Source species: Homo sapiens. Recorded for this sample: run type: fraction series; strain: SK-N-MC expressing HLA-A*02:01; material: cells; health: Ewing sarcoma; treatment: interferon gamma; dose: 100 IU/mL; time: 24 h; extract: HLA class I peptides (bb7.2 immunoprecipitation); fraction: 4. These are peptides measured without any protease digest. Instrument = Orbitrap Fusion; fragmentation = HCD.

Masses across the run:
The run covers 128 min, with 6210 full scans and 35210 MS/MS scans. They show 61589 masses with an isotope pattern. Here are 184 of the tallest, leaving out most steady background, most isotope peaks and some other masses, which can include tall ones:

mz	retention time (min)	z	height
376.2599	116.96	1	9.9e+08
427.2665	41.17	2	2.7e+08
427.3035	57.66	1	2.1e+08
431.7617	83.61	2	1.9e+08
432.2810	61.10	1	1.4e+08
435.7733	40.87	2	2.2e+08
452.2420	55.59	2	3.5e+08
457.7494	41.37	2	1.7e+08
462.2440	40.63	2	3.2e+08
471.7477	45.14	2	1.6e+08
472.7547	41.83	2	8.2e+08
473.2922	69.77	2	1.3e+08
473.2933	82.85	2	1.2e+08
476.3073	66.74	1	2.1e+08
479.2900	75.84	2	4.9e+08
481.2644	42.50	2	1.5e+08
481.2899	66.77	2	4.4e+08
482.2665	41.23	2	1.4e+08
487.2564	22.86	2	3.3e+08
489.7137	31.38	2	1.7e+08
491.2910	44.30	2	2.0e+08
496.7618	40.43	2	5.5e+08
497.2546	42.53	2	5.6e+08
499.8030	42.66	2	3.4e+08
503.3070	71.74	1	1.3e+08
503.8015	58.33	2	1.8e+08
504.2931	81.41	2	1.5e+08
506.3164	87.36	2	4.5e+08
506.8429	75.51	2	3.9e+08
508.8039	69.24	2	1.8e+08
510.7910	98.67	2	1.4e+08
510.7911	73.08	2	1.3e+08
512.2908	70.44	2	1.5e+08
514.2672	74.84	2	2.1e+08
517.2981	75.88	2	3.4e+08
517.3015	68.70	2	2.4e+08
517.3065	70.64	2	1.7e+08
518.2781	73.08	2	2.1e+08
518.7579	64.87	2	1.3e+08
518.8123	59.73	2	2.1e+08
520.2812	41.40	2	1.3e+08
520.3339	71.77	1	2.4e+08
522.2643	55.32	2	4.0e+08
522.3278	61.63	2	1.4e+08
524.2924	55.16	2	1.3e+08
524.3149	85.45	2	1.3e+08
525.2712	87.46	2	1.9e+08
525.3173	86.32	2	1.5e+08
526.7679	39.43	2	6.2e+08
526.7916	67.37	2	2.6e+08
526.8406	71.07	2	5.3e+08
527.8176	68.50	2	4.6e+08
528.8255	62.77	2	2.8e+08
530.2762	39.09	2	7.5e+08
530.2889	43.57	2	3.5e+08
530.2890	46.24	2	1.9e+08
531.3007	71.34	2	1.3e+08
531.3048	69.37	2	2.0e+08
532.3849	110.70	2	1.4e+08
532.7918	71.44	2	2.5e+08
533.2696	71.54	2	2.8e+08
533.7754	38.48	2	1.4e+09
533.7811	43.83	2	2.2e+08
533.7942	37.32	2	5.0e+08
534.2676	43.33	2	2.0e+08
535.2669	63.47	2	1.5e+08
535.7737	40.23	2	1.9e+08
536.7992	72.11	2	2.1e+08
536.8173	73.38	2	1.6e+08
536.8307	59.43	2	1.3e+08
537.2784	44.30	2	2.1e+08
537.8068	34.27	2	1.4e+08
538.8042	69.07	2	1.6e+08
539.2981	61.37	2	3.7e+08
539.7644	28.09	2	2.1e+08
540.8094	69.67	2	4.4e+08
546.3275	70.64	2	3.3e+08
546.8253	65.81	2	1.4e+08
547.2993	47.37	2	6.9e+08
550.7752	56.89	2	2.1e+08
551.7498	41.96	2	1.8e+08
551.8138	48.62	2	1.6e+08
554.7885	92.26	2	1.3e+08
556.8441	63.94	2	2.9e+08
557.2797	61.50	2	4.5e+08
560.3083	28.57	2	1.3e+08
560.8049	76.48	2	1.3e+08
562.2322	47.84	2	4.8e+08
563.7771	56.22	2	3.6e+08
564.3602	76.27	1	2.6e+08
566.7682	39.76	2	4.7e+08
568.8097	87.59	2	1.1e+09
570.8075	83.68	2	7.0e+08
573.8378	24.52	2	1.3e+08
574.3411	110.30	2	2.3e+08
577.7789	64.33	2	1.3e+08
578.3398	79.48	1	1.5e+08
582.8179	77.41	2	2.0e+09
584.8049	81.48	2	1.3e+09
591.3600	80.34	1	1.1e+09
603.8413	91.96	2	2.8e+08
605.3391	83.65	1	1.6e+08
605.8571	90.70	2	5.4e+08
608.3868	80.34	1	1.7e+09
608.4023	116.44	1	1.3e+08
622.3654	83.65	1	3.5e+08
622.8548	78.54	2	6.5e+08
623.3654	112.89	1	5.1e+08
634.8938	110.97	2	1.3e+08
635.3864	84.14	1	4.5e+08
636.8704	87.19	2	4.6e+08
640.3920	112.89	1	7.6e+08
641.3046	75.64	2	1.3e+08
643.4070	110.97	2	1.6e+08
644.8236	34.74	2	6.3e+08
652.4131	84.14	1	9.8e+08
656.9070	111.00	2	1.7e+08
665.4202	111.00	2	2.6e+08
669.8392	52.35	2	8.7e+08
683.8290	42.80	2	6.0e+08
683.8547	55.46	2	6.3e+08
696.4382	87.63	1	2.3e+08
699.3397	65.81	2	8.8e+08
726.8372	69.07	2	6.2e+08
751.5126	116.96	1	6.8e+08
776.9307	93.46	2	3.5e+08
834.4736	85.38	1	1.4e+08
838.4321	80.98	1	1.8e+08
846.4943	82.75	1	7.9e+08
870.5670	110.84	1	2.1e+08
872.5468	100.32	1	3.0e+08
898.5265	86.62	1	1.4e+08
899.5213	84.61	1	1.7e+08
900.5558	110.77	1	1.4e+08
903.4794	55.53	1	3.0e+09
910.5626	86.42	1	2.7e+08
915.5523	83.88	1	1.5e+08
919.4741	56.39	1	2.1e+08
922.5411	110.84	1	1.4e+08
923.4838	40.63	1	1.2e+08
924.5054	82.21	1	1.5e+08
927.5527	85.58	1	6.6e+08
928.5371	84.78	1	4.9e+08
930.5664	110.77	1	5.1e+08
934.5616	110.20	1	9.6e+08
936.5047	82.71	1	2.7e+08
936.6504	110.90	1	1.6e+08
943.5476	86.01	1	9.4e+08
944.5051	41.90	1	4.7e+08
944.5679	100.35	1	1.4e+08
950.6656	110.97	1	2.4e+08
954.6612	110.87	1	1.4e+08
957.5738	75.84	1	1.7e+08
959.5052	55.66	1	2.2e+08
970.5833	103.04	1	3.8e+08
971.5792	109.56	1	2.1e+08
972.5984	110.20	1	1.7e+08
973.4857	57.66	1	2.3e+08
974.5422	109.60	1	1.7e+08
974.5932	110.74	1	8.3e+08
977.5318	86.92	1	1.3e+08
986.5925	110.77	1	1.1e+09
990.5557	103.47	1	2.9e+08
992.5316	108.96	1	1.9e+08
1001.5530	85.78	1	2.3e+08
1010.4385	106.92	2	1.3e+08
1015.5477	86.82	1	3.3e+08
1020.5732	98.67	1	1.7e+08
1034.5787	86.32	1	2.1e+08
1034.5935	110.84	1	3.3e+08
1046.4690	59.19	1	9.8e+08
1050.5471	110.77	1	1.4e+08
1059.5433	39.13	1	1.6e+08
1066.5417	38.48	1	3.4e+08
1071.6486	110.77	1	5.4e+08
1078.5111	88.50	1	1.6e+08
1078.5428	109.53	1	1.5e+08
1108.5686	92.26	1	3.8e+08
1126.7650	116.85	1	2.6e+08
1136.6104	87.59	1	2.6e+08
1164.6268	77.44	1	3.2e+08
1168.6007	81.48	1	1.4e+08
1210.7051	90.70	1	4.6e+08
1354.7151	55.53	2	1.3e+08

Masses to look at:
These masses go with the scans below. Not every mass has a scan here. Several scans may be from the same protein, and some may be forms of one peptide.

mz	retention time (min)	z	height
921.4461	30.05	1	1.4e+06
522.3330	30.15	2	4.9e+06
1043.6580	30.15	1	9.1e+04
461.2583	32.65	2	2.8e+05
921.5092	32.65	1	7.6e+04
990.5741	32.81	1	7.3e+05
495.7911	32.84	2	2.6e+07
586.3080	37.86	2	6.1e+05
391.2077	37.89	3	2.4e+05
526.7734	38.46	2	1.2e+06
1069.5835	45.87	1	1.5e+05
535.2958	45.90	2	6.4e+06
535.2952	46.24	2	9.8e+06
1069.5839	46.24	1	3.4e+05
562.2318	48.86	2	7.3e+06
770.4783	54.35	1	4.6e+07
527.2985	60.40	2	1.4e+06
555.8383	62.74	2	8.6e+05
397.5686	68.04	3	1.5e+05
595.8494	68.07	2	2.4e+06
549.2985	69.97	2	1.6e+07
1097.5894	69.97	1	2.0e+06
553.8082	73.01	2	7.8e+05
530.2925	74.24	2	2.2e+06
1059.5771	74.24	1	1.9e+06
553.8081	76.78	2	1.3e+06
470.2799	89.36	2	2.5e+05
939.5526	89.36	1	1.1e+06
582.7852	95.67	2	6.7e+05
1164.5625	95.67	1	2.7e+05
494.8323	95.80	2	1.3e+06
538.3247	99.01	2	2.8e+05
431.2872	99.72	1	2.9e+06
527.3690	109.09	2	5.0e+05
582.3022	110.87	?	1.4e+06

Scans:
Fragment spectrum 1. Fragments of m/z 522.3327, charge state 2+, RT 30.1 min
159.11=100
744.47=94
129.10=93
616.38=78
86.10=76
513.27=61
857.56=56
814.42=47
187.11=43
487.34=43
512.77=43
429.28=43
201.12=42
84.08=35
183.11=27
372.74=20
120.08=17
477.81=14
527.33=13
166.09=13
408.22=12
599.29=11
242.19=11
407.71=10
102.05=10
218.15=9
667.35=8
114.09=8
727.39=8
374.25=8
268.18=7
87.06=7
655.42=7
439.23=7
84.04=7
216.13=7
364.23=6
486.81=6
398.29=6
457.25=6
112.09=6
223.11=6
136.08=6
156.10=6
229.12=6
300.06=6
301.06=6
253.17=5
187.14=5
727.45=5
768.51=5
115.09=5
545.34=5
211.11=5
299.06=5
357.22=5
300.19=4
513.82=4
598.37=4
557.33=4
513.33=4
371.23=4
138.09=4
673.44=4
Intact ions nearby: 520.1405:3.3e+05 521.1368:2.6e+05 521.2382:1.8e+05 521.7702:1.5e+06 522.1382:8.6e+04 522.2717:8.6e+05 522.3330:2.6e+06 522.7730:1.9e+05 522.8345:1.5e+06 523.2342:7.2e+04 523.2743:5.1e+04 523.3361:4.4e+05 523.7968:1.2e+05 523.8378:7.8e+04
Annotation: y(2) +KA at 218.15, y(3) +R at 374.25, y(4) +L at 487.34, y(5) +E at 616.38, y(6) +K at 744.47, y(6)^2 at 372.74, y(7) +I at 857.56, y(7)^2 at 429.28, b(2) +SV at 187.11, b(3) +I at 300.19, b(5) +KE at 557.33, b(8)^2 +LRK at 477.81, y(2)-NH3 at 201.12, y(3)-NH3 at 357.22, y(5)-H2O at 598.37, y(6)-NH3 at 727.45, y(6)-NH3^2 at 364.23, a(2) at 159.11, precursor-H2O^2 at 513.33, precursor-NH3^2 at 513.82, internal-IK at 242.19, internal-IKE at 371.23, internal-LRK at 398.29, internal-KELR at 527.33, immonium E-H2O at 84.04, immonium K-NH3 at 84.08, immonium L/I at 86.10, immonium E at 102.05, immonium R-NH3 at 112.09
Peptide: SVIKELRKA
Posterior probability: 0.99
Runners-up: none found
Source protein: Mitotic-spindle organizing protein 1 (MZT1, Q08AG7)

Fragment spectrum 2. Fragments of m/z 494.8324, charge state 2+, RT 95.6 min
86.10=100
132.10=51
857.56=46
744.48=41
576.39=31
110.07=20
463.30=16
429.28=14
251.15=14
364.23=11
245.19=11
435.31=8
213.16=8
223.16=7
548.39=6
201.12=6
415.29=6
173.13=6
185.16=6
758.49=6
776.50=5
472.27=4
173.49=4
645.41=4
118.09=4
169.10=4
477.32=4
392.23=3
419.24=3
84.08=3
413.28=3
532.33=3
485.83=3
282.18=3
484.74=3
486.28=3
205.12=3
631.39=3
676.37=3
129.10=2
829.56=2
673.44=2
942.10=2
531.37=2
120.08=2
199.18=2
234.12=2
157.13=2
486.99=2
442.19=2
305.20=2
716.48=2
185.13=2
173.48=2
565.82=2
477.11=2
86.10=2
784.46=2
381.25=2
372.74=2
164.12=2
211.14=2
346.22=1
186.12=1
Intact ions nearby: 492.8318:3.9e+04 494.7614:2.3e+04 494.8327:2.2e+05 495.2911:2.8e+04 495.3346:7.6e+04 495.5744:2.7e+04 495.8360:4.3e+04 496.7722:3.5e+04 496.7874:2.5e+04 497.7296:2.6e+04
Annotation: y(1) +L at 132.10, y(2) +L at 245.19, y(4) +PA at 413.28, y(7) +LHL at 776.50, b(2) +VL at 213.16, b(4) +LH at 463.30, b(5) +L at 576.39, b(6) +P at 673.44, b(7) +A at 744.48, b(7)^2 at 372.74, b(8) +L at 857.56, b(8)^2 at 429.28, a(2) at 185.16, a(4) at 435.31, a(5) at 548.39, a(7) at 716.48, a(8) at 829.56, precursor-H2O^2 at 485.83, internal-AL-CO at 157.13, internal-PA at 169.10, internal-AL at 185.13, internal-LP at 211.14, internal-LH-CO at 223.16, internal-LH at 251.15, internal-LPA at 282.18, internal-LLH at 364.23, internal-HLPA at 419.24, internal-LLHL at 477.32, immonium L/I at 86.10, immonium H at 110.07
Peptide: VLLHLPALL
Posterior probability: 0.99
Runners-up: none found
Source protein: Lactoperoxidase (LPO, P22079)

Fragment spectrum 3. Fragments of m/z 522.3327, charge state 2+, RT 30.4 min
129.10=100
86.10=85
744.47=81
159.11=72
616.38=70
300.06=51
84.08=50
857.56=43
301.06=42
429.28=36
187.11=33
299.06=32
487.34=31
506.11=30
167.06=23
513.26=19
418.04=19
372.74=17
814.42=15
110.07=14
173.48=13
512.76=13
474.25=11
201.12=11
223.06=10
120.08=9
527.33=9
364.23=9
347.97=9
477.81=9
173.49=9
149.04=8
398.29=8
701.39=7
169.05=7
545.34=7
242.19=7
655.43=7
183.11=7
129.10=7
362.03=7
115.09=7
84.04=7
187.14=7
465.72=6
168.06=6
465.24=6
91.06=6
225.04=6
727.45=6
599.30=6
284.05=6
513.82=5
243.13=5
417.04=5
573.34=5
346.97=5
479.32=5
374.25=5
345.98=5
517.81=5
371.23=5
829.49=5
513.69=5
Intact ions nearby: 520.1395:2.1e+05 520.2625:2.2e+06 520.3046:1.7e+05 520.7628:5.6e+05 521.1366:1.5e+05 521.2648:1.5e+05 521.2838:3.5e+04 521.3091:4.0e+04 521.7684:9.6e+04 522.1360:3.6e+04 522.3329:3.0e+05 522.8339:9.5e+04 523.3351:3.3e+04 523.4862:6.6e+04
The same precursor as scan 1 and at about the same time. Recurring here: that scan's b(8)^2, y(3), y(4), y(5), y(6), y(6)^2, y(7) and y(7)^2.
Annotation: y(3) +RKA at 374.25, y(4) +L at 487.34, y(5) +E at 616.38, y(6) +K at 744.47, y(6)^2 at 372.74, y(7) +I at 857.56, y(7)^2 at 429.28, b(2) +SV at 187.11, b(8)^2 at 477.81, y(2)-NH3 at 201.12, y(6)-NH3 at 727.45, y(6)-NH3^2 at 364.23, a(2) at 159.11, precursor-NH3^2 at 513.82, internal-IK at 242.19, internal-EL at 243.13, internal-IKE at 371.23, internal-LRK at 398.29, internal-KELR at 527.33, immonium E-H2O at 84.04, immonium K-NH3 at 84.08, immonium L/I at 86.10
Peptide: SVIKELRKA
Posterior probability: 0.99
Runners-up: none found
Source protein: Mitotic-spindle organizing protein 1 (MZT1, Q08AG7)

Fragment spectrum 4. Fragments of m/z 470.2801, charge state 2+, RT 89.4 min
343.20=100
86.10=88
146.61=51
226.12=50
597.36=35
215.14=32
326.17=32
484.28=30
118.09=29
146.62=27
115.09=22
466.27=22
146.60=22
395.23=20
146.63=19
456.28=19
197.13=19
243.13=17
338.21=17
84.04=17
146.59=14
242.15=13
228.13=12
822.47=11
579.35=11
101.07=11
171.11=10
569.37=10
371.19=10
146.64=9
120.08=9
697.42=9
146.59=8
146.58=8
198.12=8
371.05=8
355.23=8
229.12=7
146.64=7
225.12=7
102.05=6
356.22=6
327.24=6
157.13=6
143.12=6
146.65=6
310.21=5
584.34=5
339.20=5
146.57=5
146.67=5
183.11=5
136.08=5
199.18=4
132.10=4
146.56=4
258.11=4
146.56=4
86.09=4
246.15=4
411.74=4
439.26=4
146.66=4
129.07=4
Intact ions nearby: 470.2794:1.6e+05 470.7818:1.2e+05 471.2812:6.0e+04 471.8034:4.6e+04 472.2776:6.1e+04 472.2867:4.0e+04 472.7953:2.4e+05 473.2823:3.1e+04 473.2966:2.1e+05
Annotation: y(1) +V at 118.09, y(2) +Q at 246.15, y(3) +P at 343.20, y(4) +I at 456.28, y(6) +GA at 584.34, y(7) +L at 697.42, b(2) +EL at 243.13, b(3) +L at 356.22, b(5) +GA at 484.28, b(6) +I at 597.36, b(8) +PQ at 822.47, y(2)-H2O at 228.13, y(2)-NH3 at 229.12, y(3)-NH3 at 326.17, y(4)-NH3 at 439.26, b(2)-H2O at 225.12, b(3)-H2O at 338.21, b(4)-H2O at 395.23, b(5)-H2O at 466.27, b(6)-H2O at 579.35, a(1) at 102.05, a(2) at 215.14, a(6) at 569.37, internal-GA at 129.07, internal-LG-CO at 143.12, internal-LG at 171.11, internal-PQ-CO at 198.12, internal-PQ at 226.12, internal-LGA at 242.15, internal-IPQ at 339.20, internal-LLGA at 355.23, immonium E-H2O at 84.04, immonium L/I at 86.10, immonium Q at 101.07
Peptide: ELLGAIPQV
Posterior probability: 0.99
Runners-up: none found
Source protein: Meiosis regulator and mRNA stability factor 1 (MARF1, Q9Y4F3)

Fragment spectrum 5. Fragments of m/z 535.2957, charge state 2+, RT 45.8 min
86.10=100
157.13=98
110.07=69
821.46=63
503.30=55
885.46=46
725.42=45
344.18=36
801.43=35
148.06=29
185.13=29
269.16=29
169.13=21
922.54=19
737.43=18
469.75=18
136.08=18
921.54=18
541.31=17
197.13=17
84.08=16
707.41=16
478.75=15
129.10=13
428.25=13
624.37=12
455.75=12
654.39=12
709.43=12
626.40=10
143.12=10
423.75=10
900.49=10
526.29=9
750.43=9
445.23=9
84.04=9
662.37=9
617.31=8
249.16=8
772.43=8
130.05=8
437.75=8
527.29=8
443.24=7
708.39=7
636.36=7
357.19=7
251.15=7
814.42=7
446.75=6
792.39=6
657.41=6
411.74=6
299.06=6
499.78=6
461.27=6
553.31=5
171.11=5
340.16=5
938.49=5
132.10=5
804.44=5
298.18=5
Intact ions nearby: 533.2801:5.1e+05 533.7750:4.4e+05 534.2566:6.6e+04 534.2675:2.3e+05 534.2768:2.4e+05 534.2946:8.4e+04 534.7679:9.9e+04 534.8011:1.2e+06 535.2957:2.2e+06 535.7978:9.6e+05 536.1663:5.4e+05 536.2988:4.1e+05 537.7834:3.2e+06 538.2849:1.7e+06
Annotation: y(1) +L at 132.10, y(2) +H at 269.16, y(6) at 814.42, y(7) +A at 885.46, y(7)^2 at 443.24, y(8)^2 +I at 499.78, b(2) +AI at 185.13, b(5) +AER at 541.31, b(6) +L at 654.39, b(7) +M(ox) at 801.43, b(8) +H at 938.49, b(8)^2 at 469.75, y(2)-H2O at 251.15, y(6)-CH4SO at 750.43, y(7)-CH4SO at 821.46, b(7)-CH4SO at 737.43, a(2) at 157.13, a(6) at 626.40, precursor-CH4SO^2 at 503.30, precursor-H2O^2 at 526.29, internal-AER at 357.19, immonium E-H2O at 84.04, immonium L/I at 86.10, immonium H at 110.07
Peptide: AIAERLM(ox)HL
Posterior probability: 0.99
Runners-up: none found
Source protein: NudC domain-containing protein 1 (NUDCD1, Q96RS6)

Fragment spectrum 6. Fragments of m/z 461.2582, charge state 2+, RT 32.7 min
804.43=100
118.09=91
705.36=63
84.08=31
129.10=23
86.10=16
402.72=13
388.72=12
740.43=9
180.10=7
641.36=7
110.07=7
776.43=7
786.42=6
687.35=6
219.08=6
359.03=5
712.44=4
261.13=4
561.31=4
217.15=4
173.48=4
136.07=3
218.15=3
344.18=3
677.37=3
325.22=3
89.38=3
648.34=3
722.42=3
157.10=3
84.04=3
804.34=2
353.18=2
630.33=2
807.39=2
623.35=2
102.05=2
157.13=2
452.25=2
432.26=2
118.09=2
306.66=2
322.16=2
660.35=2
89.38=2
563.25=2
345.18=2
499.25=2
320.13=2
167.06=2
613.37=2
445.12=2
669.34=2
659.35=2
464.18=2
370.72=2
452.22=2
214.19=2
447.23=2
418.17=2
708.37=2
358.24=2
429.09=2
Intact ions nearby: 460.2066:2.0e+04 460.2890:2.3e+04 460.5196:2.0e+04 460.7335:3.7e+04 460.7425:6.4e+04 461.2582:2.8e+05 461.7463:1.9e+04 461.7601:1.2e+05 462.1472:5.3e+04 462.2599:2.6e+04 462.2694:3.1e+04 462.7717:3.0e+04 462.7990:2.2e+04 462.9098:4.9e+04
Annotation: y(1) +V at 118.09, y(2) +V at 217.15, b(5) at 561.31, b(6) +S at 648.34, b(7) +G at 705.36, b(7)^2 at 353.18, b(8) +V at 804.43, b(8)^2 at 402.72, b(3)-CH4SO at 325.22, b(6)-H2O at 630.33, b(7)-CH4SO at 641.36, b(7)-H2O at 687.35, b(7)-H2O^2 at 344.18, b(8)-CH4SO at 740.43, b(8)-H2O at 786.42, a(2) at 214.19, a(7) at 677.37, a(8) at 776.43, precursor-H2O^2 at 452.25, internal-GV-CO at 129.10, internal-GV at 157.10, internal-M(ox)A at 219.08, internal-IM(ox) at 261.13, internal-M(ox)AT at 320.13, internal-TSGV at 345.18, immonium K-NH3 at 84.08, immonium L/I at 86.10
Peptide: KIM(ox)ATSGVV
Posterior probability: 0.99
Runners-up: none found
Source protein: CLIP-associating protein 1 (CLASP1, Q7Z460)

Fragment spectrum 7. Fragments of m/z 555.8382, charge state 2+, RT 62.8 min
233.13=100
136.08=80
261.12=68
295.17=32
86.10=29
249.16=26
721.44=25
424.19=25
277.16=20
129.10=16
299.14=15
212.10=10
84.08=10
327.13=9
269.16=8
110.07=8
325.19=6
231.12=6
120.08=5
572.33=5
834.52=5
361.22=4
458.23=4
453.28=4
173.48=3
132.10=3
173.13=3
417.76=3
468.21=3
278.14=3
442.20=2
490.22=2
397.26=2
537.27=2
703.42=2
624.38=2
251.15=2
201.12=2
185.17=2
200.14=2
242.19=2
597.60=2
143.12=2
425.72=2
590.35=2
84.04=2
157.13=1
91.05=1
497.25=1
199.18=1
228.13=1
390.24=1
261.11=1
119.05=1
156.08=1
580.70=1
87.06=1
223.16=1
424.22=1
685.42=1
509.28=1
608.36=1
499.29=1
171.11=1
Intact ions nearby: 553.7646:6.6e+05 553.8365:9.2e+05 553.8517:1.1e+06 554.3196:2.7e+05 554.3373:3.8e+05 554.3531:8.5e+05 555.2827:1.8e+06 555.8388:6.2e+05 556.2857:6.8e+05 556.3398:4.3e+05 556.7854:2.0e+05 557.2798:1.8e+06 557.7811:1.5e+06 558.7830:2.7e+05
Annotation: y(1) +L at 132.10, y(2) +H at 269.16, y(3) +K at 397.26, y(5) +NI at 624.38, y(6) +P at 721.44, y(6)^2 at 361.22, y(7) +I at 834.52, y(7)^2 at 417.76, b(2) +YL at 277.16, b(3) +I at 390.24, y(2)-H2O at 251.15, a(2) at 249.16, internal-IPN at 325.19, internal-PNIK at 453.28, internal-PNIKH at 590.35, immonium K-NH3 at 84.08, immonium L/I at 86.10, immonium N at 87.06, immonium H at 110.07, immonium Y at 136.08
Peptide: YLIPNIKHL
Posterior probability: 0.99
Runners-up: none found
Source protein: DmX-like protein 2 (DMXL2, Q8TDJ6)

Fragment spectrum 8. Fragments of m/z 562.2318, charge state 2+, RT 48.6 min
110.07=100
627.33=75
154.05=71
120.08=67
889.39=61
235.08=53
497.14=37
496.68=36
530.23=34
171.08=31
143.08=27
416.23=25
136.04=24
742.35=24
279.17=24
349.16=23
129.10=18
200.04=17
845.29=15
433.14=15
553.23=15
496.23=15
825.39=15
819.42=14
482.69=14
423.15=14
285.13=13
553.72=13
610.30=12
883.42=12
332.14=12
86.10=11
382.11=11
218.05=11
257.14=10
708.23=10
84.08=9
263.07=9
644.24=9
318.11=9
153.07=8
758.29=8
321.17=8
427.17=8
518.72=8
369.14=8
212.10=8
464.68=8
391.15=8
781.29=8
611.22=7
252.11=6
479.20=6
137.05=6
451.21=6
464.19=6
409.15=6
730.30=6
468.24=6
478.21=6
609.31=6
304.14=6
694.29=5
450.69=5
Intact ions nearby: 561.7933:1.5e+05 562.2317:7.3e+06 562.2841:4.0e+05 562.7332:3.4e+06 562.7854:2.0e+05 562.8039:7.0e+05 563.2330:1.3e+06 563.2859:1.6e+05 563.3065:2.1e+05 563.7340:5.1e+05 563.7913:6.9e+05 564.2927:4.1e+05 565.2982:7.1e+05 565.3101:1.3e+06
Annotation: nothing assigned
Peptide: unidentified

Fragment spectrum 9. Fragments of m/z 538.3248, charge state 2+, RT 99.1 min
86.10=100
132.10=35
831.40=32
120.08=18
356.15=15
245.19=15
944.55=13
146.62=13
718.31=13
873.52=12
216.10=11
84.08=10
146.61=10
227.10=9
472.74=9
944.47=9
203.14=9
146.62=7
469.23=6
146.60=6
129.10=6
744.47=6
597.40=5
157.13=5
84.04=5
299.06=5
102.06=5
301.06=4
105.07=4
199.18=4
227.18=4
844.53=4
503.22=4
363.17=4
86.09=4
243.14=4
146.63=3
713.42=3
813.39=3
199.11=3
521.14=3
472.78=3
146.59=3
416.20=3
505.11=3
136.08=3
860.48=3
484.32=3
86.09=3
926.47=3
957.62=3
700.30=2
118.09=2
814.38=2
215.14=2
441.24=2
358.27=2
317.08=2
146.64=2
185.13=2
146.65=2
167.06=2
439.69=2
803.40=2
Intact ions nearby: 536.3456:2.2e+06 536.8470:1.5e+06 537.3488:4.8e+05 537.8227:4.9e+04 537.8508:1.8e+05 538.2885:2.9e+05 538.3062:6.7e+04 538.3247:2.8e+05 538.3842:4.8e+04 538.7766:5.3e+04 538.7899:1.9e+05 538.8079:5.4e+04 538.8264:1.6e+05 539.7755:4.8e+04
Annotation: y(1) +I at 132.10, y(2) +A at 203.14, b(4) at 484.32, b(5) +L at 597.40, b(6) +F at 744.47, b(7) +E at 873.52, b(8) +A at 944.55, b(8)^2 at 472.78, y(2)-H2O at 185.13, internal-LL-CO at 199.18, internal-LE-CO at 215.14, internal-LL at 227.18, internal-LE at 243.14, immonium E-H2O at 84.04, immonium K-NH3 at 84.08, immonium L/I at 86.10, immonium E at 102.06, immonium F at 120.08
Peptide: KLLELFEAI
Posterior probability: 0.99
Runners-up: none found
Source protein: Meiosis regulator and mRNA stability factor 1 (MARF1, Q9Y4F3)
Apparently also in the isolation window: SQFPEEILL (2+), giving b(2) at 216.10, y(2) at 245.19, y(3) at 358.27, b(3) at 363.17, y(6) at 713.42, b(6) at 718.31, b(7) at 831.40, y(7) at 860.48, b(8) at 944.47

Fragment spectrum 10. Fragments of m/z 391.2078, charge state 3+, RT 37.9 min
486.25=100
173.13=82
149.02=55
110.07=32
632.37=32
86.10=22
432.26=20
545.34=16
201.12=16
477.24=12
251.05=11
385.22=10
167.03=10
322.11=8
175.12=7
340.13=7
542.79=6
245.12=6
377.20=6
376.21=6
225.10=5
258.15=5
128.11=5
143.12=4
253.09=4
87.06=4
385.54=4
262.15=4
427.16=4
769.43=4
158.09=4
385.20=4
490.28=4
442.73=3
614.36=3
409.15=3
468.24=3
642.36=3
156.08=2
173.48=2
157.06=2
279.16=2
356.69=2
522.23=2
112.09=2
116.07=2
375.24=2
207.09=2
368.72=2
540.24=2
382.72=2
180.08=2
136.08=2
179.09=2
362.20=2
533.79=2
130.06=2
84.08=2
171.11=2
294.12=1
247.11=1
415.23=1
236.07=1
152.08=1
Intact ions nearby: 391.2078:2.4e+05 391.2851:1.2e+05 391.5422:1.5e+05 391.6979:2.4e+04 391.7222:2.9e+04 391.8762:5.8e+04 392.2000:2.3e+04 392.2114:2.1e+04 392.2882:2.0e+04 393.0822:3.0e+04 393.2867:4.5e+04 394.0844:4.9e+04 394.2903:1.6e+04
Annotation: y(1) +R at 175.12, y(2) +S at 262.15, y(3) +I at 375.24, y(4) +G at 432.26, y(5) +L at 545.34, y(6) +S at 632.37, y(7) +H at 769.43, y(7)^2 at 385.22, y(8)^2 +D at 442.73, y(9)^2 +S at 486.25, y(10)^2 +L at 542.79, y(10)^3 at 362.20, b(2) +SL at 201.12, b(5) +SDH at 540.24, y(1)-NH3 at 158.09, y(2)-NH3 at 245.12, y(4)-NH3 at 415.23, y(6)-H2O at 614.36, y(7)-H2O^2 at 376.21, y(9)-H2O^2 at 477.24, y(10)-H2O^2 at 533.79, b(5)-H2O at 522.23, a(2) at 173.13, precursor-H2O^3 at 385.20, internal-LG-CO at 143.12, internal-LG at 171.11, internal-HS-H2O at 207.09, internal-HS at 225.10, internal-DH at 253.09, internal-SLG at 258.15, internal-SDH-H2O at 322.11, internal-SDH at 340.13, internal-SDHS at 427.16, immonium L/I at 86.10, immonium H at 110.07, immonium R-NH3 at 112.09
Peptide: SLSDHSLGISR
Posterior probability: 0.99
Runners-up: none found
Source protein: DNA-binding protein inhibitor ID-2 (ID2, Q02363)

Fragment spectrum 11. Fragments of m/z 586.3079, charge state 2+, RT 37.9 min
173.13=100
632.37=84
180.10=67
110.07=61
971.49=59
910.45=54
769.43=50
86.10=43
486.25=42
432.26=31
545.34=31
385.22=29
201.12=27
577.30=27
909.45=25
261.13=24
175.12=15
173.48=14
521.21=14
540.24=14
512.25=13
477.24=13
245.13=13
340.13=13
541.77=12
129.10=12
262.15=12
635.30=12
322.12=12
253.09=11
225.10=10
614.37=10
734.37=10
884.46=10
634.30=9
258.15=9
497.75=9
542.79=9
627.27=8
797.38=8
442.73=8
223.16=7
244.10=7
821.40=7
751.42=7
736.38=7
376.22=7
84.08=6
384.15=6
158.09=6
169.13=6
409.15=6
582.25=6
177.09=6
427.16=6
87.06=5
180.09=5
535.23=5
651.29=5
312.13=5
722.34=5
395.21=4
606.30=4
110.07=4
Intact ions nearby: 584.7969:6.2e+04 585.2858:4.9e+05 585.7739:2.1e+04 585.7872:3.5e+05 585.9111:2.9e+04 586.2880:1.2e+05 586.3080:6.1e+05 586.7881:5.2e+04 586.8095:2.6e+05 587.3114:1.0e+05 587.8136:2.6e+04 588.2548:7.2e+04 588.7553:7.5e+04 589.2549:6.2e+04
The same neutral mass as scan 10, at another charge and at about the same time. Shared peaks include scan 10's y(4), y(5), y(6), y(7), y(7)^2, y(8)^2, y(9)^2 and y(10)^2.
Annotation: y(1) +R at 175.12, y(2) +S at 262.15, y(4) +GI at 432.26, y(5) +L at 545.34, y(6) +S at 632.37, y(7) +H at 769.43, y(7)^2 at 385.22, y(8) +D at 884.46, y(8)^2 at 442.73, y(9) +S at 971.49, y(9)^2 at 486.25, y(10)^2 +L at 542.79, b(2) +SL at 201.12, b(5) +SDH at 540.24, b(6) +S at 627.27, b(8) +LG at 797.38, y(1)-NH3 at 158.09, y(2)-NH3 at 245.13, y(6)-H2O at 614.37, y(7)-H2O at 751.42, y(7)-H2O^2 at 376.22, y(9)-H2O^2 at 477.24, b(7)-H2O at 722.34, a(2) at 173.13, a(5) at 512.25, precursor-H2O^2 at 577.30, internal-HS at 225.10, internal-DH at 253.09, internal-SLG at 258.15, internal-SDH-H2O at 322.12, internal-SDH at 340.13, internal-HSLG at 395.21, internal-SDHS at 427.16, immonium L/I at 86.10, immonium H at 110.07
Peptide: SLSDHSLGISR
Posterior probability: 0.99
Runners-up: none found
Source protein: DNA-binding protein inhibitor ID-2 (ID2, Q02363)

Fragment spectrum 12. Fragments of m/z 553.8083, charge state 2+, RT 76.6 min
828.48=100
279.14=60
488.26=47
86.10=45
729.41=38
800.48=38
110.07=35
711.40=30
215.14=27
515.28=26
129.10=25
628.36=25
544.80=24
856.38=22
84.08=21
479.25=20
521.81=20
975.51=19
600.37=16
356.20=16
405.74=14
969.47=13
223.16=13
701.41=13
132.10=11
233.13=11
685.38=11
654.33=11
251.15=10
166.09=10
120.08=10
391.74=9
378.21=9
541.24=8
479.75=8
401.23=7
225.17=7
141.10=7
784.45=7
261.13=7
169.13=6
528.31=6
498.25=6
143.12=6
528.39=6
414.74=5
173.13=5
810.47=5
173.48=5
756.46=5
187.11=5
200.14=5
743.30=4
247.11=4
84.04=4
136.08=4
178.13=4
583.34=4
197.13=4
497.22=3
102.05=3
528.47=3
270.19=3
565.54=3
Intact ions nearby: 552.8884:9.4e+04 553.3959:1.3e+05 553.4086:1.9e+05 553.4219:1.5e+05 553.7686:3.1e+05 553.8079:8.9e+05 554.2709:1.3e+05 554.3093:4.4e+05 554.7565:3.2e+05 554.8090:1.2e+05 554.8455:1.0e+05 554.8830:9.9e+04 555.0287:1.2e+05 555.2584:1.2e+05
Annotation: y(1) +L at 132.10, y(2) +M(ox) at 279.14, y(3) +V at 378.21, y(4) +T at 479.25, b(2) +RI at 270.19, b(3) +M at 401.23, b(4) +N at 515.28, b(5) +L at 628.36, b(6) +T at 729.41, b(7) +V at 828.48, b(7)^2 at 414.74, b(8) +M(ox) at 975.51, b(8)^2 at 488.26, y(2)-CH4SO at 215.14, y(2)-H2O at 261.13, b(4)-NH3 at 498.25, b(6)-H2O at 711.40, b(6)-H2O^2 at 356.20, b(7)-H2O at 810.47, b(7)-H2O^2 at 405.74, b(8)-NH3^2 at 479.75, a(5) at 600.37, a(6) at 701.41, a(7) at 800.48, precursor-CH4SO^2 at 521.81, precursor-H2O^2 at 544.80, internal-VM(ox) at 247.11, immonium L/I at 86.10
Peptide: RIMNLTVM(ox)L
Posterior probability: 0.99
Runners-up: none found
Source protein: NudC domain-containing protein 1 (NUDCD1, Q96RS6)

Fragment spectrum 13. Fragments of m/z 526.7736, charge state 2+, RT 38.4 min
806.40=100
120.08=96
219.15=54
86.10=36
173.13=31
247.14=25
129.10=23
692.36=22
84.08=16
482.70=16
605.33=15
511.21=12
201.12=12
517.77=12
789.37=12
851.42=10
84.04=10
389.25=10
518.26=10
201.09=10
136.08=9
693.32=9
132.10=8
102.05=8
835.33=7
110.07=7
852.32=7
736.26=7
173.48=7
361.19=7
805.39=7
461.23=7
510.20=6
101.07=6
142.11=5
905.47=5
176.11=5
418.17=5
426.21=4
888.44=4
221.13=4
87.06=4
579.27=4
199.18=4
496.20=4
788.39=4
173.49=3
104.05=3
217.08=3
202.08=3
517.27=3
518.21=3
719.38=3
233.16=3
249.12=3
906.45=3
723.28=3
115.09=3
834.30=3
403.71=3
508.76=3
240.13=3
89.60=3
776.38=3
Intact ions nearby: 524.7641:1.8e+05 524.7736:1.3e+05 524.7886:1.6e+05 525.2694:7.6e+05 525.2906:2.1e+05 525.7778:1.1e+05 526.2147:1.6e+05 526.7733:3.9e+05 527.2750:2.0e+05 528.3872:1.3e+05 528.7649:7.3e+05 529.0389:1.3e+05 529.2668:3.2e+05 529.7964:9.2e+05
Annotation: y(1) +L at 132.10, y(3) +TR at 389.25, y(5) +SE at 605.33, y(6) +S at 692.36, y(7) +N at 806.40, y(7)^2 at 403.71, y(8) +V at 905.47, b(2) +FV at 247.14, b(3) +N at 361.19, b(8)^2 at 461.23, y(7)-H2O at 788.39, y(7)-NH3 at 789.37, y(8)-NH3 at 888.44, a(2) at 219.15, precursor-H2O^2 at 517.77, precursor-NH3^2 at 518.26, internal-NS at 202.08, internal-SE at 217.08, immonium E-H2O at 84.04, immonium L/I at 86.10, immonium N at 87.06, immonium E at 102.05, immonium F at 120.08
Peptide: FVNSSETRL
Posterior probability: 0.99
Runners-up: none found
Source protein: CLIP-associating protein 1 (CLASP1, Q7Z460)

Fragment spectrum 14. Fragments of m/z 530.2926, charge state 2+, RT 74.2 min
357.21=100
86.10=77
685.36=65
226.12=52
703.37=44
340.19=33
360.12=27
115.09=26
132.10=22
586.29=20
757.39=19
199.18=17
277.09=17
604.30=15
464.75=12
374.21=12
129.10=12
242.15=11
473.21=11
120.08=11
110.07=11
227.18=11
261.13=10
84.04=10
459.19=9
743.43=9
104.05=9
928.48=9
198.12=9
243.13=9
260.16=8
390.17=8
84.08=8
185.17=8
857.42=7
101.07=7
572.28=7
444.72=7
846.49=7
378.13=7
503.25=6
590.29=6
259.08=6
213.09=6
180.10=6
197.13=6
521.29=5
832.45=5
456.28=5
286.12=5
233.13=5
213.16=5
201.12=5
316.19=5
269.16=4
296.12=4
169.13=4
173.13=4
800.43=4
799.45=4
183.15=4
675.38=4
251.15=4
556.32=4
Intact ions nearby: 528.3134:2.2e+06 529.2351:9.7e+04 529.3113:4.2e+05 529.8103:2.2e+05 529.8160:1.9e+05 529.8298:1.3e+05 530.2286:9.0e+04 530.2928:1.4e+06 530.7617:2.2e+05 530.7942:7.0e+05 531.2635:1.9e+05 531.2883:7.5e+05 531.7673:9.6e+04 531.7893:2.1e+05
Annotation: y(1) +L at 132.10, y(2) +Q at 260.16, y(3) +P at 357.21, y(4) +V at 456.28, b(2) +II at 227.18, b(3) +M(ox) at 374.21, b(4) +E at 503.25, b(5) +T at 604.30, b(6) +V at 703.37, b(7) +P at 800.43, b(8) +Q at 928.48, y(2)-H2O at 242.15, y(2)-NH3 at 243.13, y(3)-NH3 at 340.19, b(5)-H2O at 586.29, b(6)-H2O at 685.36, a(2) at 199.18, a(6) at 675.38, precursor-H2O^2 at 521.29, internal-VP-CO at 169.13, internal-TV-CO at 173.13, internal-VP at 197.13, internal-PQ-CO at 198.12, internal-TV at 201.12, internal-PQ at 226.12, internal-IM(ox)-CO at 233.13, internal-M(ox)E-H2O at 259.08, internal-IM(ox) at 261.13, internal-M(ox)E at 277.09, internal-M(ox)ET-H2O at 360.12, internal-M(ox)ET at 378.13, internal-IM(ox)E at 390.17, immonium E-H2O at 84.04, immonium L/I at 86.10, immonium Q at 101.07, immonium M at 104.05
Peptide: IIM(ox)ETVPQL
Posterior probability: 0.99
Runners-up: none found
Source protein: Dedicator of cytokinesis protein 7 (DOCK7, Q96N67)

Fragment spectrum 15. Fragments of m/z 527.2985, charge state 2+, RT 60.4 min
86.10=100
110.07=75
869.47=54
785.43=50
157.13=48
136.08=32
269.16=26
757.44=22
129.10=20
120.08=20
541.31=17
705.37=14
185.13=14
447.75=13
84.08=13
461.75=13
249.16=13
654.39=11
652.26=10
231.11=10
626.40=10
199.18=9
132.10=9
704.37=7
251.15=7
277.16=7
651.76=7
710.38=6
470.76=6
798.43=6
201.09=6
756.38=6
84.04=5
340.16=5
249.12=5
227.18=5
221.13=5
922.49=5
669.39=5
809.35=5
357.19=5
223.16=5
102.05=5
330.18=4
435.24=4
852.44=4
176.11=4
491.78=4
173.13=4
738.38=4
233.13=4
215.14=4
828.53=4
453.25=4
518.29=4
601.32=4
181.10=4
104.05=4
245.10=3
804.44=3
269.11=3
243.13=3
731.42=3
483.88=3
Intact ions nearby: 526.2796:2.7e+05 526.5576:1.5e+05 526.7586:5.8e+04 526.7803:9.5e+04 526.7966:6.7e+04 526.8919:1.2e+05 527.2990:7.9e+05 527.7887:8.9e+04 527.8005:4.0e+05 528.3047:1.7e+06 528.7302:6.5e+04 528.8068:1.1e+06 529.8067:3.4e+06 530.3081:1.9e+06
Relative to scan 5, this peptide measures about 15.99 Da lighter. Recurring here: scan 5's b(2), b(5), b(6), y(1) and y(2). Moved by the same mass, divided by the ion's charge: that scan's b(7) to 785.43, b(8) to 922.49, b(8)^2 to 461.75, y(6) to 798.43, y(7) to 869.47.
Annotation: y(1) +L at 132.10, y(2) +H at 269.16, y(5) +RLM at 669.39, y(6) +E at 798.43, y(7) +A at 869.47, y(7)^2 at 435.24, y(8)^2 +I at 491.78, b(2) +AI at 185.13, b(5) +AER at 541.31, b(6) +L at 654.39, b(7) +M at 785.43, b(8) +H at 922.49, b(8)^2 at 461.75, y(2)-H2O at 251.15, y(7)-NH3 at 852.44, a(2) at 157.13, a(6) at 626.40, a(7) at 757.44, internal-AE at 201.09, internal-MH at 269.11, internal-AER at 357.19, immonium E-H2O at 84.04, immonium L/I at 86.10, immonium E at 102.05, immonium M at 104.05, immonium H at 110.07
Peptide: AIAERLMHL
Posterior probability: 0.99
Runners-up: none found
Source protein: NudC domain-containing protein 1 (NUDCD1, Q96RS6)

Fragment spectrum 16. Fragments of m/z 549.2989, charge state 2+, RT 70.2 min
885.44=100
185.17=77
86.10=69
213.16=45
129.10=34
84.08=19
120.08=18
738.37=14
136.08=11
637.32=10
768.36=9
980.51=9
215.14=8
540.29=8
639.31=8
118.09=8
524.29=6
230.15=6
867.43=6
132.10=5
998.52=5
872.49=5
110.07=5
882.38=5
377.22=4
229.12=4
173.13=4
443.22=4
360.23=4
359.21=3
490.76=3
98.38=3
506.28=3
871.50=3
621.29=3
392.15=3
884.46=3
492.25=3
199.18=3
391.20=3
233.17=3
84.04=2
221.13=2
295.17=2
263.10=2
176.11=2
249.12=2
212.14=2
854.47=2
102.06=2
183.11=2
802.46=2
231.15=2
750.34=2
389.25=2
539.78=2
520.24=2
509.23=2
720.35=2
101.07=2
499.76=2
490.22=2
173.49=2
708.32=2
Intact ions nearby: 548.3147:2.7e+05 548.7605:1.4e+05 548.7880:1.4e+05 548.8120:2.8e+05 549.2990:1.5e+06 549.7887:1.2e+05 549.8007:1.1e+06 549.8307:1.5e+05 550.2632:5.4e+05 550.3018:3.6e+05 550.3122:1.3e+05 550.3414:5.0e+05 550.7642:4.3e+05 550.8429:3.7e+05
Annotation: y(1) +V at 118.09, y(4) +FDE at 509.23, y(5) +K at 637.32, y(6) +T at 738.37, y(7) +F at 885.44, y(7)^2 at 443.22, y(8) +I at 998.52, y(8)^2 at 499.76, b(2) +VI at 213.16, b(3) +F at 360.23, b(8) at 980.51, b(8)^2 at 490.76, y(2)-H2O at 229.12, y(6)-H2O at 720.35, y(7)-H2O at 867.43, a(2) at 185.17, precursor-H2O^2 at 540.29, internal-TK-H2O at 212.14, internal-FT-CO at 221.13, internal-TK at 230.15, internal-FT at 249.12, internal-FD at 263.10, internal-FTK-H2O at 359.21, internal-FTK at 377.22, internal-KFD at 391.20, internal-FDE at 392.15, internal-TKFD at 492.25, internal-KFDE at 520.24, internal-FTKF at 524.29, immonium E-H2O at 84.04, immonium K-NH3 at 84.08, immonium L/I at 86.10, immonium E at 102.06, immonium F at 120.08
Peptide: VIFTKFDEV
Posterior probability: 0.99
Runners-up: none found
Source protein: CLIP-associating protein 1 (CLASP1, Q7Z460)

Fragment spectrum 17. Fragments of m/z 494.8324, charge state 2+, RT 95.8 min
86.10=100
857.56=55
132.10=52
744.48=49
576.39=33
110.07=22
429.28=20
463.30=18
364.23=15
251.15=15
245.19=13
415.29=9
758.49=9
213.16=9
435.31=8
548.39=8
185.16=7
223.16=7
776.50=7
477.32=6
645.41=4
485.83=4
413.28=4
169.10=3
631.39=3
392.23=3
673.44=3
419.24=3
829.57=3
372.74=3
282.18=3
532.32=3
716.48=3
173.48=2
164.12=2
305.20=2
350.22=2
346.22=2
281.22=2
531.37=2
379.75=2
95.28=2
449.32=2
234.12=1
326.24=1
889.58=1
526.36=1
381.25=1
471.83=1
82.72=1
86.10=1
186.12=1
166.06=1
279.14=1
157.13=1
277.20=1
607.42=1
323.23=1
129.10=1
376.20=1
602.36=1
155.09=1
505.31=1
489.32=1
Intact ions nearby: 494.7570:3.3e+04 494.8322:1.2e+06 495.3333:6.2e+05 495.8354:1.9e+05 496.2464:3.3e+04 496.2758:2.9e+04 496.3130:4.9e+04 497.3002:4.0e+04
Same precursor as scan 2 and at about the same time. Shared peaks include scan 2's b(7), b(7)^2, b(8), b(8)^2, y(1), y(2), y(4) and y(7).
Annotation: y(1) +L at 132.10, y(2) +L at 245.19, y(4) +PA at 413.28, y(5) +L at 526.36, y(7) +LH at 776.50, y(8) +L at 889.58, b(2) +VL at 213.16, b(3) +L at 326.24, b(4) +H at 463.30, b(5) +L at 576.39, b(6) +P at 673.44, b(7) +A at 744.48, b(7)^2 at 372.74, b(8) +L at 857.56, b(8)^2 at 429.28, a(2) at 185.16, a(4) at 435.31, a(5) at 548.39, a(7) at 716.48, a(8) at 829.57, precursor-H2O^2 at 485.83, internal-PA at 169.10, internal-LH-CO at 223.16, internal-LH at 251.15, internal-LPA at 282.18, internal-LLH at 364.23, internal-HLPA at 419.24, internal-LLHL at 477.32, immonium L/I at 86.10, immonium H at 110.07
Peptide: VLLHLPALL
Posterior probability: 0.99
Runners-up: none found
Source protein: Lactoperoxidase (LPO, P22079)

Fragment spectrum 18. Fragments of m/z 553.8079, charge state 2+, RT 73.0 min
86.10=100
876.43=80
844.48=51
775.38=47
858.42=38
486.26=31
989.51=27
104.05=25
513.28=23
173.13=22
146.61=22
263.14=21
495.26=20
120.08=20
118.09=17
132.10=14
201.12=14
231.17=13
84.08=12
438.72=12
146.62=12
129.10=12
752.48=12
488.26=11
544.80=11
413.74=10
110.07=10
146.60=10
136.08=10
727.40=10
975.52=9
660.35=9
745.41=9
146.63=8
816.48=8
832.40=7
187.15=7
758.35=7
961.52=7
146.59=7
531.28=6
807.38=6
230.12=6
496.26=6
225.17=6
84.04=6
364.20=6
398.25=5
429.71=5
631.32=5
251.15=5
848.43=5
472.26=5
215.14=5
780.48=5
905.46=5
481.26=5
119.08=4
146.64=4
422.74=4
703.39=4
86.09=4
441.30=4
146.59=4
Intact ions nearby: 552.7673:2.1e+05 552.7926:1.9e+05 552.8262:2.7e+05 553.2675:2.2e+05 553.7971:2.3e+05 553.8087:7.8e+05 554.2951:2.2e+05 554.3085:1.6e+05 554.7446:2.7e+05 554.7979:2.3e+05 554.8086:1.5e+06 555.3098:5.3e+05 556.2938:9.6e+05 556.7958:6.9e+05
Same precursor as scan 12, but 4 min earlier. A modification may sit on another residue here, which would move the fragments between the two sites. Shared peaks include scan 12's b(8), b(8)^2 and y(1).
Annotation: y(1) +L at 132.10, y(2) +M at 263.14, b(4) at 531.28, b(6) +LT at 745.41, b(7) +V at 844.48, b(7)^2 at 422.74, b(8) +M at 975.52, b(8)^2 at 488.26, b(6)-H2O at 727.40, b(6)-H2O^2 at 364.20, b(7)-CH4SO at 780.48, b(7)-H2O^2 at 413.74, a(7) at 816.48, immonium L/I at 86.10, immonium M at 104.05
Peptide: RIM(ox)NLTVML
Posterior probability: 0.99
Runners-up: none found
Source protein: NudC domain-containing protein 1 (NUDCD1, Q96RS6)

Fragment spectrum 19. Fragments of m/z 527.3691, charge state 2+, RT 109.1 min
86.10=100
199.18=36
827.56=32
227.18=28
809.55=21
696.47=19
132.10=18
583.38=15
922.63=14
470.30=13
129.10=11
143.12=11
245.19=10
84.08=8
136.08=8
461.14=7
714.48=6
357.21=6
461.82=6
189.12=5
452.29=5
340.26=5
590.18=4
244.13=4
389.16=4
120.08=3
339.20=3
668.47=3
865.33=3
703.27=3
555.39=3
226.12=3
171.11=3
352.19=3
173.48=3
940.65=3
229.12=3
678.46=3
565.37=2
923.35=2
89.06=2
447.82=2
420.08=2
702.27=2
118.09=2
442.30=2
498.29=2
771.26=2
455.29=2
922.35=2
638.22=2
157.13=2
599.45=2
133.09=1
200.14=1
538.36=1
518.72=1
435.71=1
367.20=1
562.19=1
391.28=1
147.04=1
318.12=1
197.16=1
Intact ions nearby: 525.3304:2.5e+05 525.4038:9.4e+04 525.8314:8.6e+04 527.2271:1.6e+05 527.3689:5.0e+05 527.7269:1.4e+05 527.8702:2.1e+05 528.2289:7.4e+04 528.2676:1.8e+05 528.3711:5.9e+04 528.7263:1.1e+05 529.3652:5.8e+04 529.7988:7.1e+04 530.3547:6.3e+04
Annotation: y(1) +L at 132.10, y(2) +L at 245.19, y(5) +KLI at 599.45, y(6) +D at 714.48, y(7) +L at 827.56, y(8) +L at 940.65, b(2) +LL at 227.18, b(3) +L at 340.26, b(4) +D at 455.29, b(5) +K at 583.38, b(6) +L at 696.47, b(7) +I at 809.55, b(8) +L at 922.63, b(8)^2 at 461.82, b(5)-H2O at 565.37, b(6)-H2O at 678.46, a(2) at 199.18, a(5) at 555.39, a(6) at 668.47, internal-LD at 229.12, internal-DK at 244.13, internal-LDK at 357.21, internal-LLDK at 470.30, immonium K-NH3 at 84.08, immonium L/I at 86.10
Peptide: LLLDKLILL
Posterior probability: 0.99
Runners-up: none found
Source protein: Dedicator of cytokinesis protein 7 (DOCK7, Q96N67)

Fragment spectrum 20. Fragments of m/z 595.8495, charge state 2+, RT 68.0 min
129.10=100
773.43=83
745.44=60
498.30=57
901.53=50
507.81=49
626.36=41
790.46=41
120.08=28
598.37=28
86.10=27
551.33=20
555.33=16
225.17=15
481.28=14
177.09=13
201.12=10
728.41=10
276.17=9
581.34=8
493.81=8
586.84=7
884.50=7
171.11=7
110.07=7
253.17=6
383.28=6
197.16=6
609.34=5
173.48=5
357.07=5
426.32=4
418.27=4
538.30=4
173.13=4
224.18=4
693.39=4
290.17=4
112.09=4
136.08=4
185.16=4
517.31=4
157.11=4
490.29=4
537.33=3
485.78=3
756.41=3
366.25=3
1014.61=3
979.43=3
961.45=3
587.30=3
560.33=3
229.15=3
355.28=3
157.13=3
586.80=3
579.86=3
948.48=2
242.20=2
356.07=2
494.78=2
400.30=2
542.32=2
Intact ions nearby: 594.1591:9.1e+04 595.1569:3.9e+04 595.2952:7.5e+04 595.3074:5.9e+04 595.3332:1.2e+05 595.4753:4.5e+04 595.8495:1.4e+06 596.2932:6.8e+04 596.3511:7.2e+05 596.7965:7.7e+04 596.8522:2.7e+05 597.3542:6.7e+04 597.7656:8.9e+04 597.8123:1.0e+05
Annotation: y(2) +SA at 177.09, y(3) +L at 290.17, y(4) +K at 418.27, y(7) +GAF at 693.39, b(3) +RLL at 383.28, b(4) +D at 498.30, b(5) +G at 555.33, b(6) +A at 626.36, b(7) +F at 773.43, b(8) +K at 901.53, b(9) +L at 1014.61, b(9)^2 at 507.81, b(10)^2 +S at 551.33, b(2)-NH3 at 253.17, b(3)-NH3 at 366.25, b(4)-NH3 at 481.28, b(5)-NH3 at 538.30, b(6)-NH3 at 609.34, b(7)-NH3 at 756.41, b(8)-NH3 at 884.50, b(10)-H2O^2 at 542.32, a(2) at 242.20, a(3) at 355.28, a(6) at 598.37, a(7) at 745.44, precursor-H2O^2 at 586.84, internal-LS-CO at 173.13, internal-LS at 201.12, internal-FK at 276.17, immonium L/I at 86.10, immonium R-NH3 at 112.09, immonium F at 120.08
Peptide: RLLDGAFKLSA
Posterior probability: 0.99
Runners-up: none found
Source protein: CLIP-associating protein 1 (CLASP1, Q7Z460)

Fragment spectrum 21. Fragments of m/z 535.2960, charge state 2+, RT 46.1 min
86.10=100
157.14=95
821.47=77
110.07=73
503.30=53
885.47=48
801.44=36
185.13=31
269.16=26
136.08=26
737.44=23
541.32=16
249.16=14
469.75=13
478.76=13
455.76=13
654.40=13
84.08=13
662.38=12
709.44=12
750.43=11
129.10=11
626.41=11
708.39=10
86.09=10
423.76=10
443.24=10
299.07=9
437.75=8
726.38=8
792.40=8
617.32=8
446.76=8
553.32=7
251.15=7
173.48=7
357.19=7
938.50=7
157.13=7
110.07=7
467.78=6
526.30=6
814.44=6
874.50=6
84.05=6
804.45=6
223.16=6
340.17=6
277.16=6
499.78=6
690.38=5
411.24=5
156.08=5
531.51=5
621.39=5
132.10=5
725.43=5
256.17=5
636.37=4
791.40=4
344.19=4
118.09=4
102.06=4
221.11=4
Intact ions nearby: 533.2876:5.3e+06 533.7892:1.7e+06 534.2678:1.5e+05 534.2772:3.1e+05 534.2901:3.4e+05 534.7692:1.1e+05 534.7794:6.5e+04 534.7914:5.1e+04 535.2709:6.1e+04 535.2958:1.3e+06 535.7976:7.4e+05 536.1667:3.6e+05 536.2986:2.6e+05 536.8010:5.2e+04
Same precursor as scan 5 and at about the same time. The peaks in common include that scan's b(8), b(8)^2, y(1), y(2), y(6), y(7), y(7)^2 and y(8)^2.
Annotation: y(1) +L at 132.10, y(2) +H at 269.16, y(6) at 814.44, y(7) +A at 885.47, y(7)^2 at 443.24, y(8)^2 +I at 499.78, b(2) +AI at 185.13, b(3) +A at 256.17, b(5) +ER at 541.32, b(6) +L at 654.40, b(7) +M(ox) at 801.44, b(8) +H at 938.50, b(8)^2 at 469.75, y(2)-H2O at 251.15, y(5)-CH4SO at 621.39, y(6)-CH4SO at 750.43, y(7)-CH4SO at 821.47, y(7)-CH4SO^2 at 411.24, y(8)-CH4SO^2 at 467.78, b(7)-CH4SO at 737.44, b(8)-CH4SO at 874.50, a(2) at 157.14, a(6) at 626.41, precursor-CH4SO^2 at 503.30, precursor-H2O^2 at 526.30, internal-AER at 357.19, immonium E-H2O at 84.05, immonium L/I at 86.10, immonium E at 102.06, immonium H at 110.07
Peptide: AIAERLM(ox)HL
Posterior probability: 0.99
Runners-up: none found
Source protein: NudC domain-containing protein 1 (NUDCD1, Q96RS6)

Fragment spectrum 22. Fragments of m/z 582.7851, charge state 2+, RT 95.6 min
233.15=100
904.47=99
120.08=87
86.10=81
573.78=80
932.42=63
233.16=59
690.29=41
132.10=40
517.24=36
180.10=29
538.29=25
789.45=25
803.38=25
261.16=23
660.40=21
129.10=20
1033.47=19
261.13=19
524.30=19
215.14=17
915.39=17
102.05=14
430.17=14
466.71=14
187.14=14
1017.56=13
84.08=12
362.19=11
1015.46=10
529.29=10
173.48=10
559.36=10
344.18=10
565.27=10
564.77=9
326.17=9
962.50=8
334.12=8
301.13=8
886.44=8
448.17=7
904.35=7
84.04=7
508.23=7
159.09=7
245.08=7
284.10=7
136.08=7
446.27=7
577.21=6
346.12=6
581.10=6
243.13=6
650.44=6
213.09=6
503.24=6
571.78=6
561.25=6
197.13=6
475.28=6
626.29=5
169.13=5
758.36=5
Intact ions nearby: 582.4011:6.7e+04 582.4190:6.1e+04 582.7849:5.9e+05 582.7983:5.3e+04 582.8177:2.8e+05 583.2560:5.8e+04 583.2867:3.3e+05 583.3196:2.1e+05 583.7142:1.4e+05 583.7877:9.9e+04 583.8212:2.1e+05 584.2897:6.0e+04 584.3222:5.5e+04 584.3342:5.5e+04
Annotation: y(1) +L at 132.10, y(2) +T at 233.15, y(3) +E at 362.19, y(4) +L at 475.28, b(2) +IM(ox) at 261.13, b(4) +WN at 561.25, b(5) +E at 690.29, b(6) +L at 803.38, b(7) +E at 932.42, b(8) +T at 1033.47, y(2)-H2O at 215.14, y(3)-H2O at 344.18, y(7)-H2O at 886.44, b(2)-CH4SO at 197.13, b(5)-CH4SO at 626.29, b(7)-NH3 at 915.39, b(8)-H2O at 1015.46, precursor-H2O^2 at 573.78, internal-EL at 243.13, internal-WN at 301.13, internal-M(ox)W at 334.12, internal-WNE at 430.17, internal-M(ox)WN at 448.17, internal-M(ox)WNE at 577.21, immonium E-H2O at 84.04, immonium L/I at 86.10, immonium E at 102.05, immonium W at 159.09
Peptide: IM(ox)WNELETL
Posterior probability: 0.99
Runners-up: none found
Source protein: Integrator complex subunit 13 (INTS13, Q9NVM9)
Apparently also in the isolation window: FLDETLRSLA (2+), giving b(2) at 261.16, y(4) at 446.27, y(5) at 559.36, y(6) at 660.40, y(7) at 789.45, y(8) at 904.47, b(8) at 962.50, y(9) at 1017.56

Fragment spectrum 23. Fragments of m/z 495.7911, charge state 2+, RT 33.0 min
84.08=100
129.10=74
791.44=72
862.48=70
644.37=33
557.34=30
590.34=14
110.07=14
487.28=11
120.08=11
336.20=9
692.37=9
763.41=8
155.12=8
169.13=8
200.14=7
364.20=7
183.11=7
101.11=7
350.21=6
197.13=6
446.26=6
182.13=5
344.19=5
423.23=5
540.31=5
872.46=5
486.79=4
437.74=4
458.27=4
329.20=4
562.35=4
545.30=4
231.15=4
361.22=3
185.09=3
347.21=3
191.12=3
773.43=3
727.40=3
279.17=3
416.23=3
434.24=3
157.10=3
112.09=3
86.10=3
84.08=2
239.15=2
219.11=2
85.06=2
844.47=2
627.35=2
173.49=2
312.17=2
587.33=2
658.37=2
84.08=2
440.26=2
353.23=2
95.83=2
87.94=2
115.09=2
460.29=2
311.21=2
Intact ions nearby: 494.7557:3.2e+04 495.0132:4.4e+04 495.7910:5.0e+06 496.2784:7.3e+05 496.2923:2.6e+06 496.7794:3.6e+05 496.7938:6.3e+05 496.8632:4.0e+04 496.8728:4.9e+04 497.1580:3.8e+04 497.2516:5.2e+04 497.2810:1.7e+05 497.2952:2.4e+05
Annotation: y(3) +RSV at 361.22, y(4) +V at 460.29, y(5) +P at 557.34, y(5)^2 at 279.17, y(6) +S at 644.37, y(7) +F at 791.44, y(8) +A at 862.48, b(2) +KA at 200.14, b(3) +F at 347.21, b(4) +S at 434.24, y(3)-NH3 at 344.19, y(5)-NH3 at 540.31, y(6)-NH3 at 627.35, y(7)-H2O at 773.43, y(8)-H2O at 844.47, b(2)-H2O at 182.13, b(2)-NH3 at 183.11, b(3)-H2O at 329.20, b(4)-H2O at 416.23, a(1) at 101.11, precursor-H2O^2 at 486.79, precursor-NH3^2 at 487.28, internal-SP-CO at 157.10, internal-PV-CO at 169.13, internal-SP at 185.09, internal-AF-CO at 191.12, internal-PV at 197.13, internal-AF at 219.11, internal-PVR at 353.23, internal-SPVR at 440.26, immonium K-NH3 at 84.08, immonium R-NH3 at 112.09, immonium F at 120.08
Peptide: KAFSPVRSV
Posterior probability: 0.99
Runners-up: none found
Source protein: DNA-binding protein inhibitor ID-2 (ID2, Q02363)

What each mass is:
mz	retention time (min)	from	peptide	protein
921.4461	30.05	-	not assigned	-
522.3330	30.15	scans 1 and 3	SVIKELRKA	MZT1
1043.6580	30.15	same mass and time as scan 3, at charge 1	SVIKELRKA	MZT1
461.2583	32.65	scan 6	KIM(ox)ATSGVV	CLASP1
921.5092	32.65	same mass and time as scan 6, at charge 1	KIM(ox)ATSGVV	CLASP1
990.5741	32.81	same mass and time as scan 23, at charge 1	KAFSPVRSV	ID2
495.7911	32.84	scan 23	KAFSPVRSV	ID2
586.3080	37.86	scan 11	SLSDHSLGISR	ID2
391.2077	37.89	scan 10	SLSDHSLGISR	ID2
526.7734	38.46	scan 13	FVNSSETRL	CLASP1
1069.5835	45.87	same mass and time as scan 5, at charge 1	AIAERLM(ox)HL	NUDCD1
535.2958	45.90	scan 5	AIAERLM(ox)HL	NUDCD1
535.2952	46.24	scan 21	AIAERLM(ox)HL	NUDCD1
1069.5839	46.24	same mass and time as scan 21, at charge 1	AIAERLM(ox)HL	NUDCD1
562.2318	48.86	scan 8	not assigned	-
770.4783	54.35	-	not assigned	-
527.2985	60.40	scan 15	AIAERLMHL	NUDCD1
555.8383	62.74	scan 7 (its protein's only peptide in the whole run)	YLIPNIKHL	DMXL2 (rests on one peptide)
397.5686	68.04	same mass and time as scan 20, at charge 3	RLLDGAFKLSA	CLASP1
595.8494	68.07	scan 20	RLLDGAFKLSA	CLASP1
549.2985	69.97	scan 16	VIFTKFDEV	CLASP1
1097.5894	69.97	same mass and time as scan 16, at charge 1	VIFTKFDEV	CLASP1
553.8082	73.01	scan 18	RIM(ox)NLTVML	NUDCD1
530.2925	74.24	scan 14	IIM(ox)ETVPQL	DOCK7
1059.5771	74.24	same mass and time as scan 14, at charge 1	IIM(ox)ETVPQL	DOCK7
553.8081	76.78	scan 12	RIMNLTVM(ox)L	NUDCD1
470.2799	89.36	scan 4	ELLGAIPQV	MARF1
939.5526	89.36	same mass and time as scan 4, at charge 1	ELLGAIPQV	MARF1
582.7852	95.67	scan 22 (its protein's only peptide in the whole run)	IM(ox)WNELETL	INTS13 (rests on one peptide)
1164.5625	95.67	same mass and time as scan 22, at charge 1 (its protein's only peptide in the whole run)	IM(ox)WNELETL	INTS13 (rests on one peptide)
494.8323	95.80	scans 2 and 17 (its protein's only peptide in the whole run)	VLLHLPALL	LPO (rests on one peptide)
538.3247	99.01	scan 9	KLLELFEAI	MARF1
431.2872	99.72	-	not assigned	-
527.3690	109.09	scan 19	LLLDKLILL	DOCK7
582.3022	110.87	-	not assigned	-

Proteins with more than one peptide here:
- Scans 4 and 9: 2 peptides of Meiosis regulator and mRNA stability factor 1 (MARF1, Q9Y4F3). These scans cover residues 1305-1313 and 1535-1543 of its 1742 residues.
- Scans 5, 12, 15, 18 and 21: 2 peptides of NudC domain-containing protein 1 (NUDCD1, Q96RS6). These scans cover residues 83-91 and 378-386 of its 583 residues.
- Scans 6, 13, 16 and 20: 4 peptides of CLIP-associating protein 1 (CLASP1, Q7Z460). These scans cover residues 218-226, 367-377, 423-431 and 1014-1022 of its 1538 residues.
- Scans 10, 11 and 23: 2 peptides of DNA-binding protein inhibitor ID-2 (ID2, Q02363). These scans cover residues 2-10 and 14-24 of its 134 residues.
- Scans 14 and 19: 2 peptides of Dedicator of cytokinesis protein 7 (DOCK7, Q96N67). These scans cover residues 791-799 and 1248-1256 of its 2140 residues.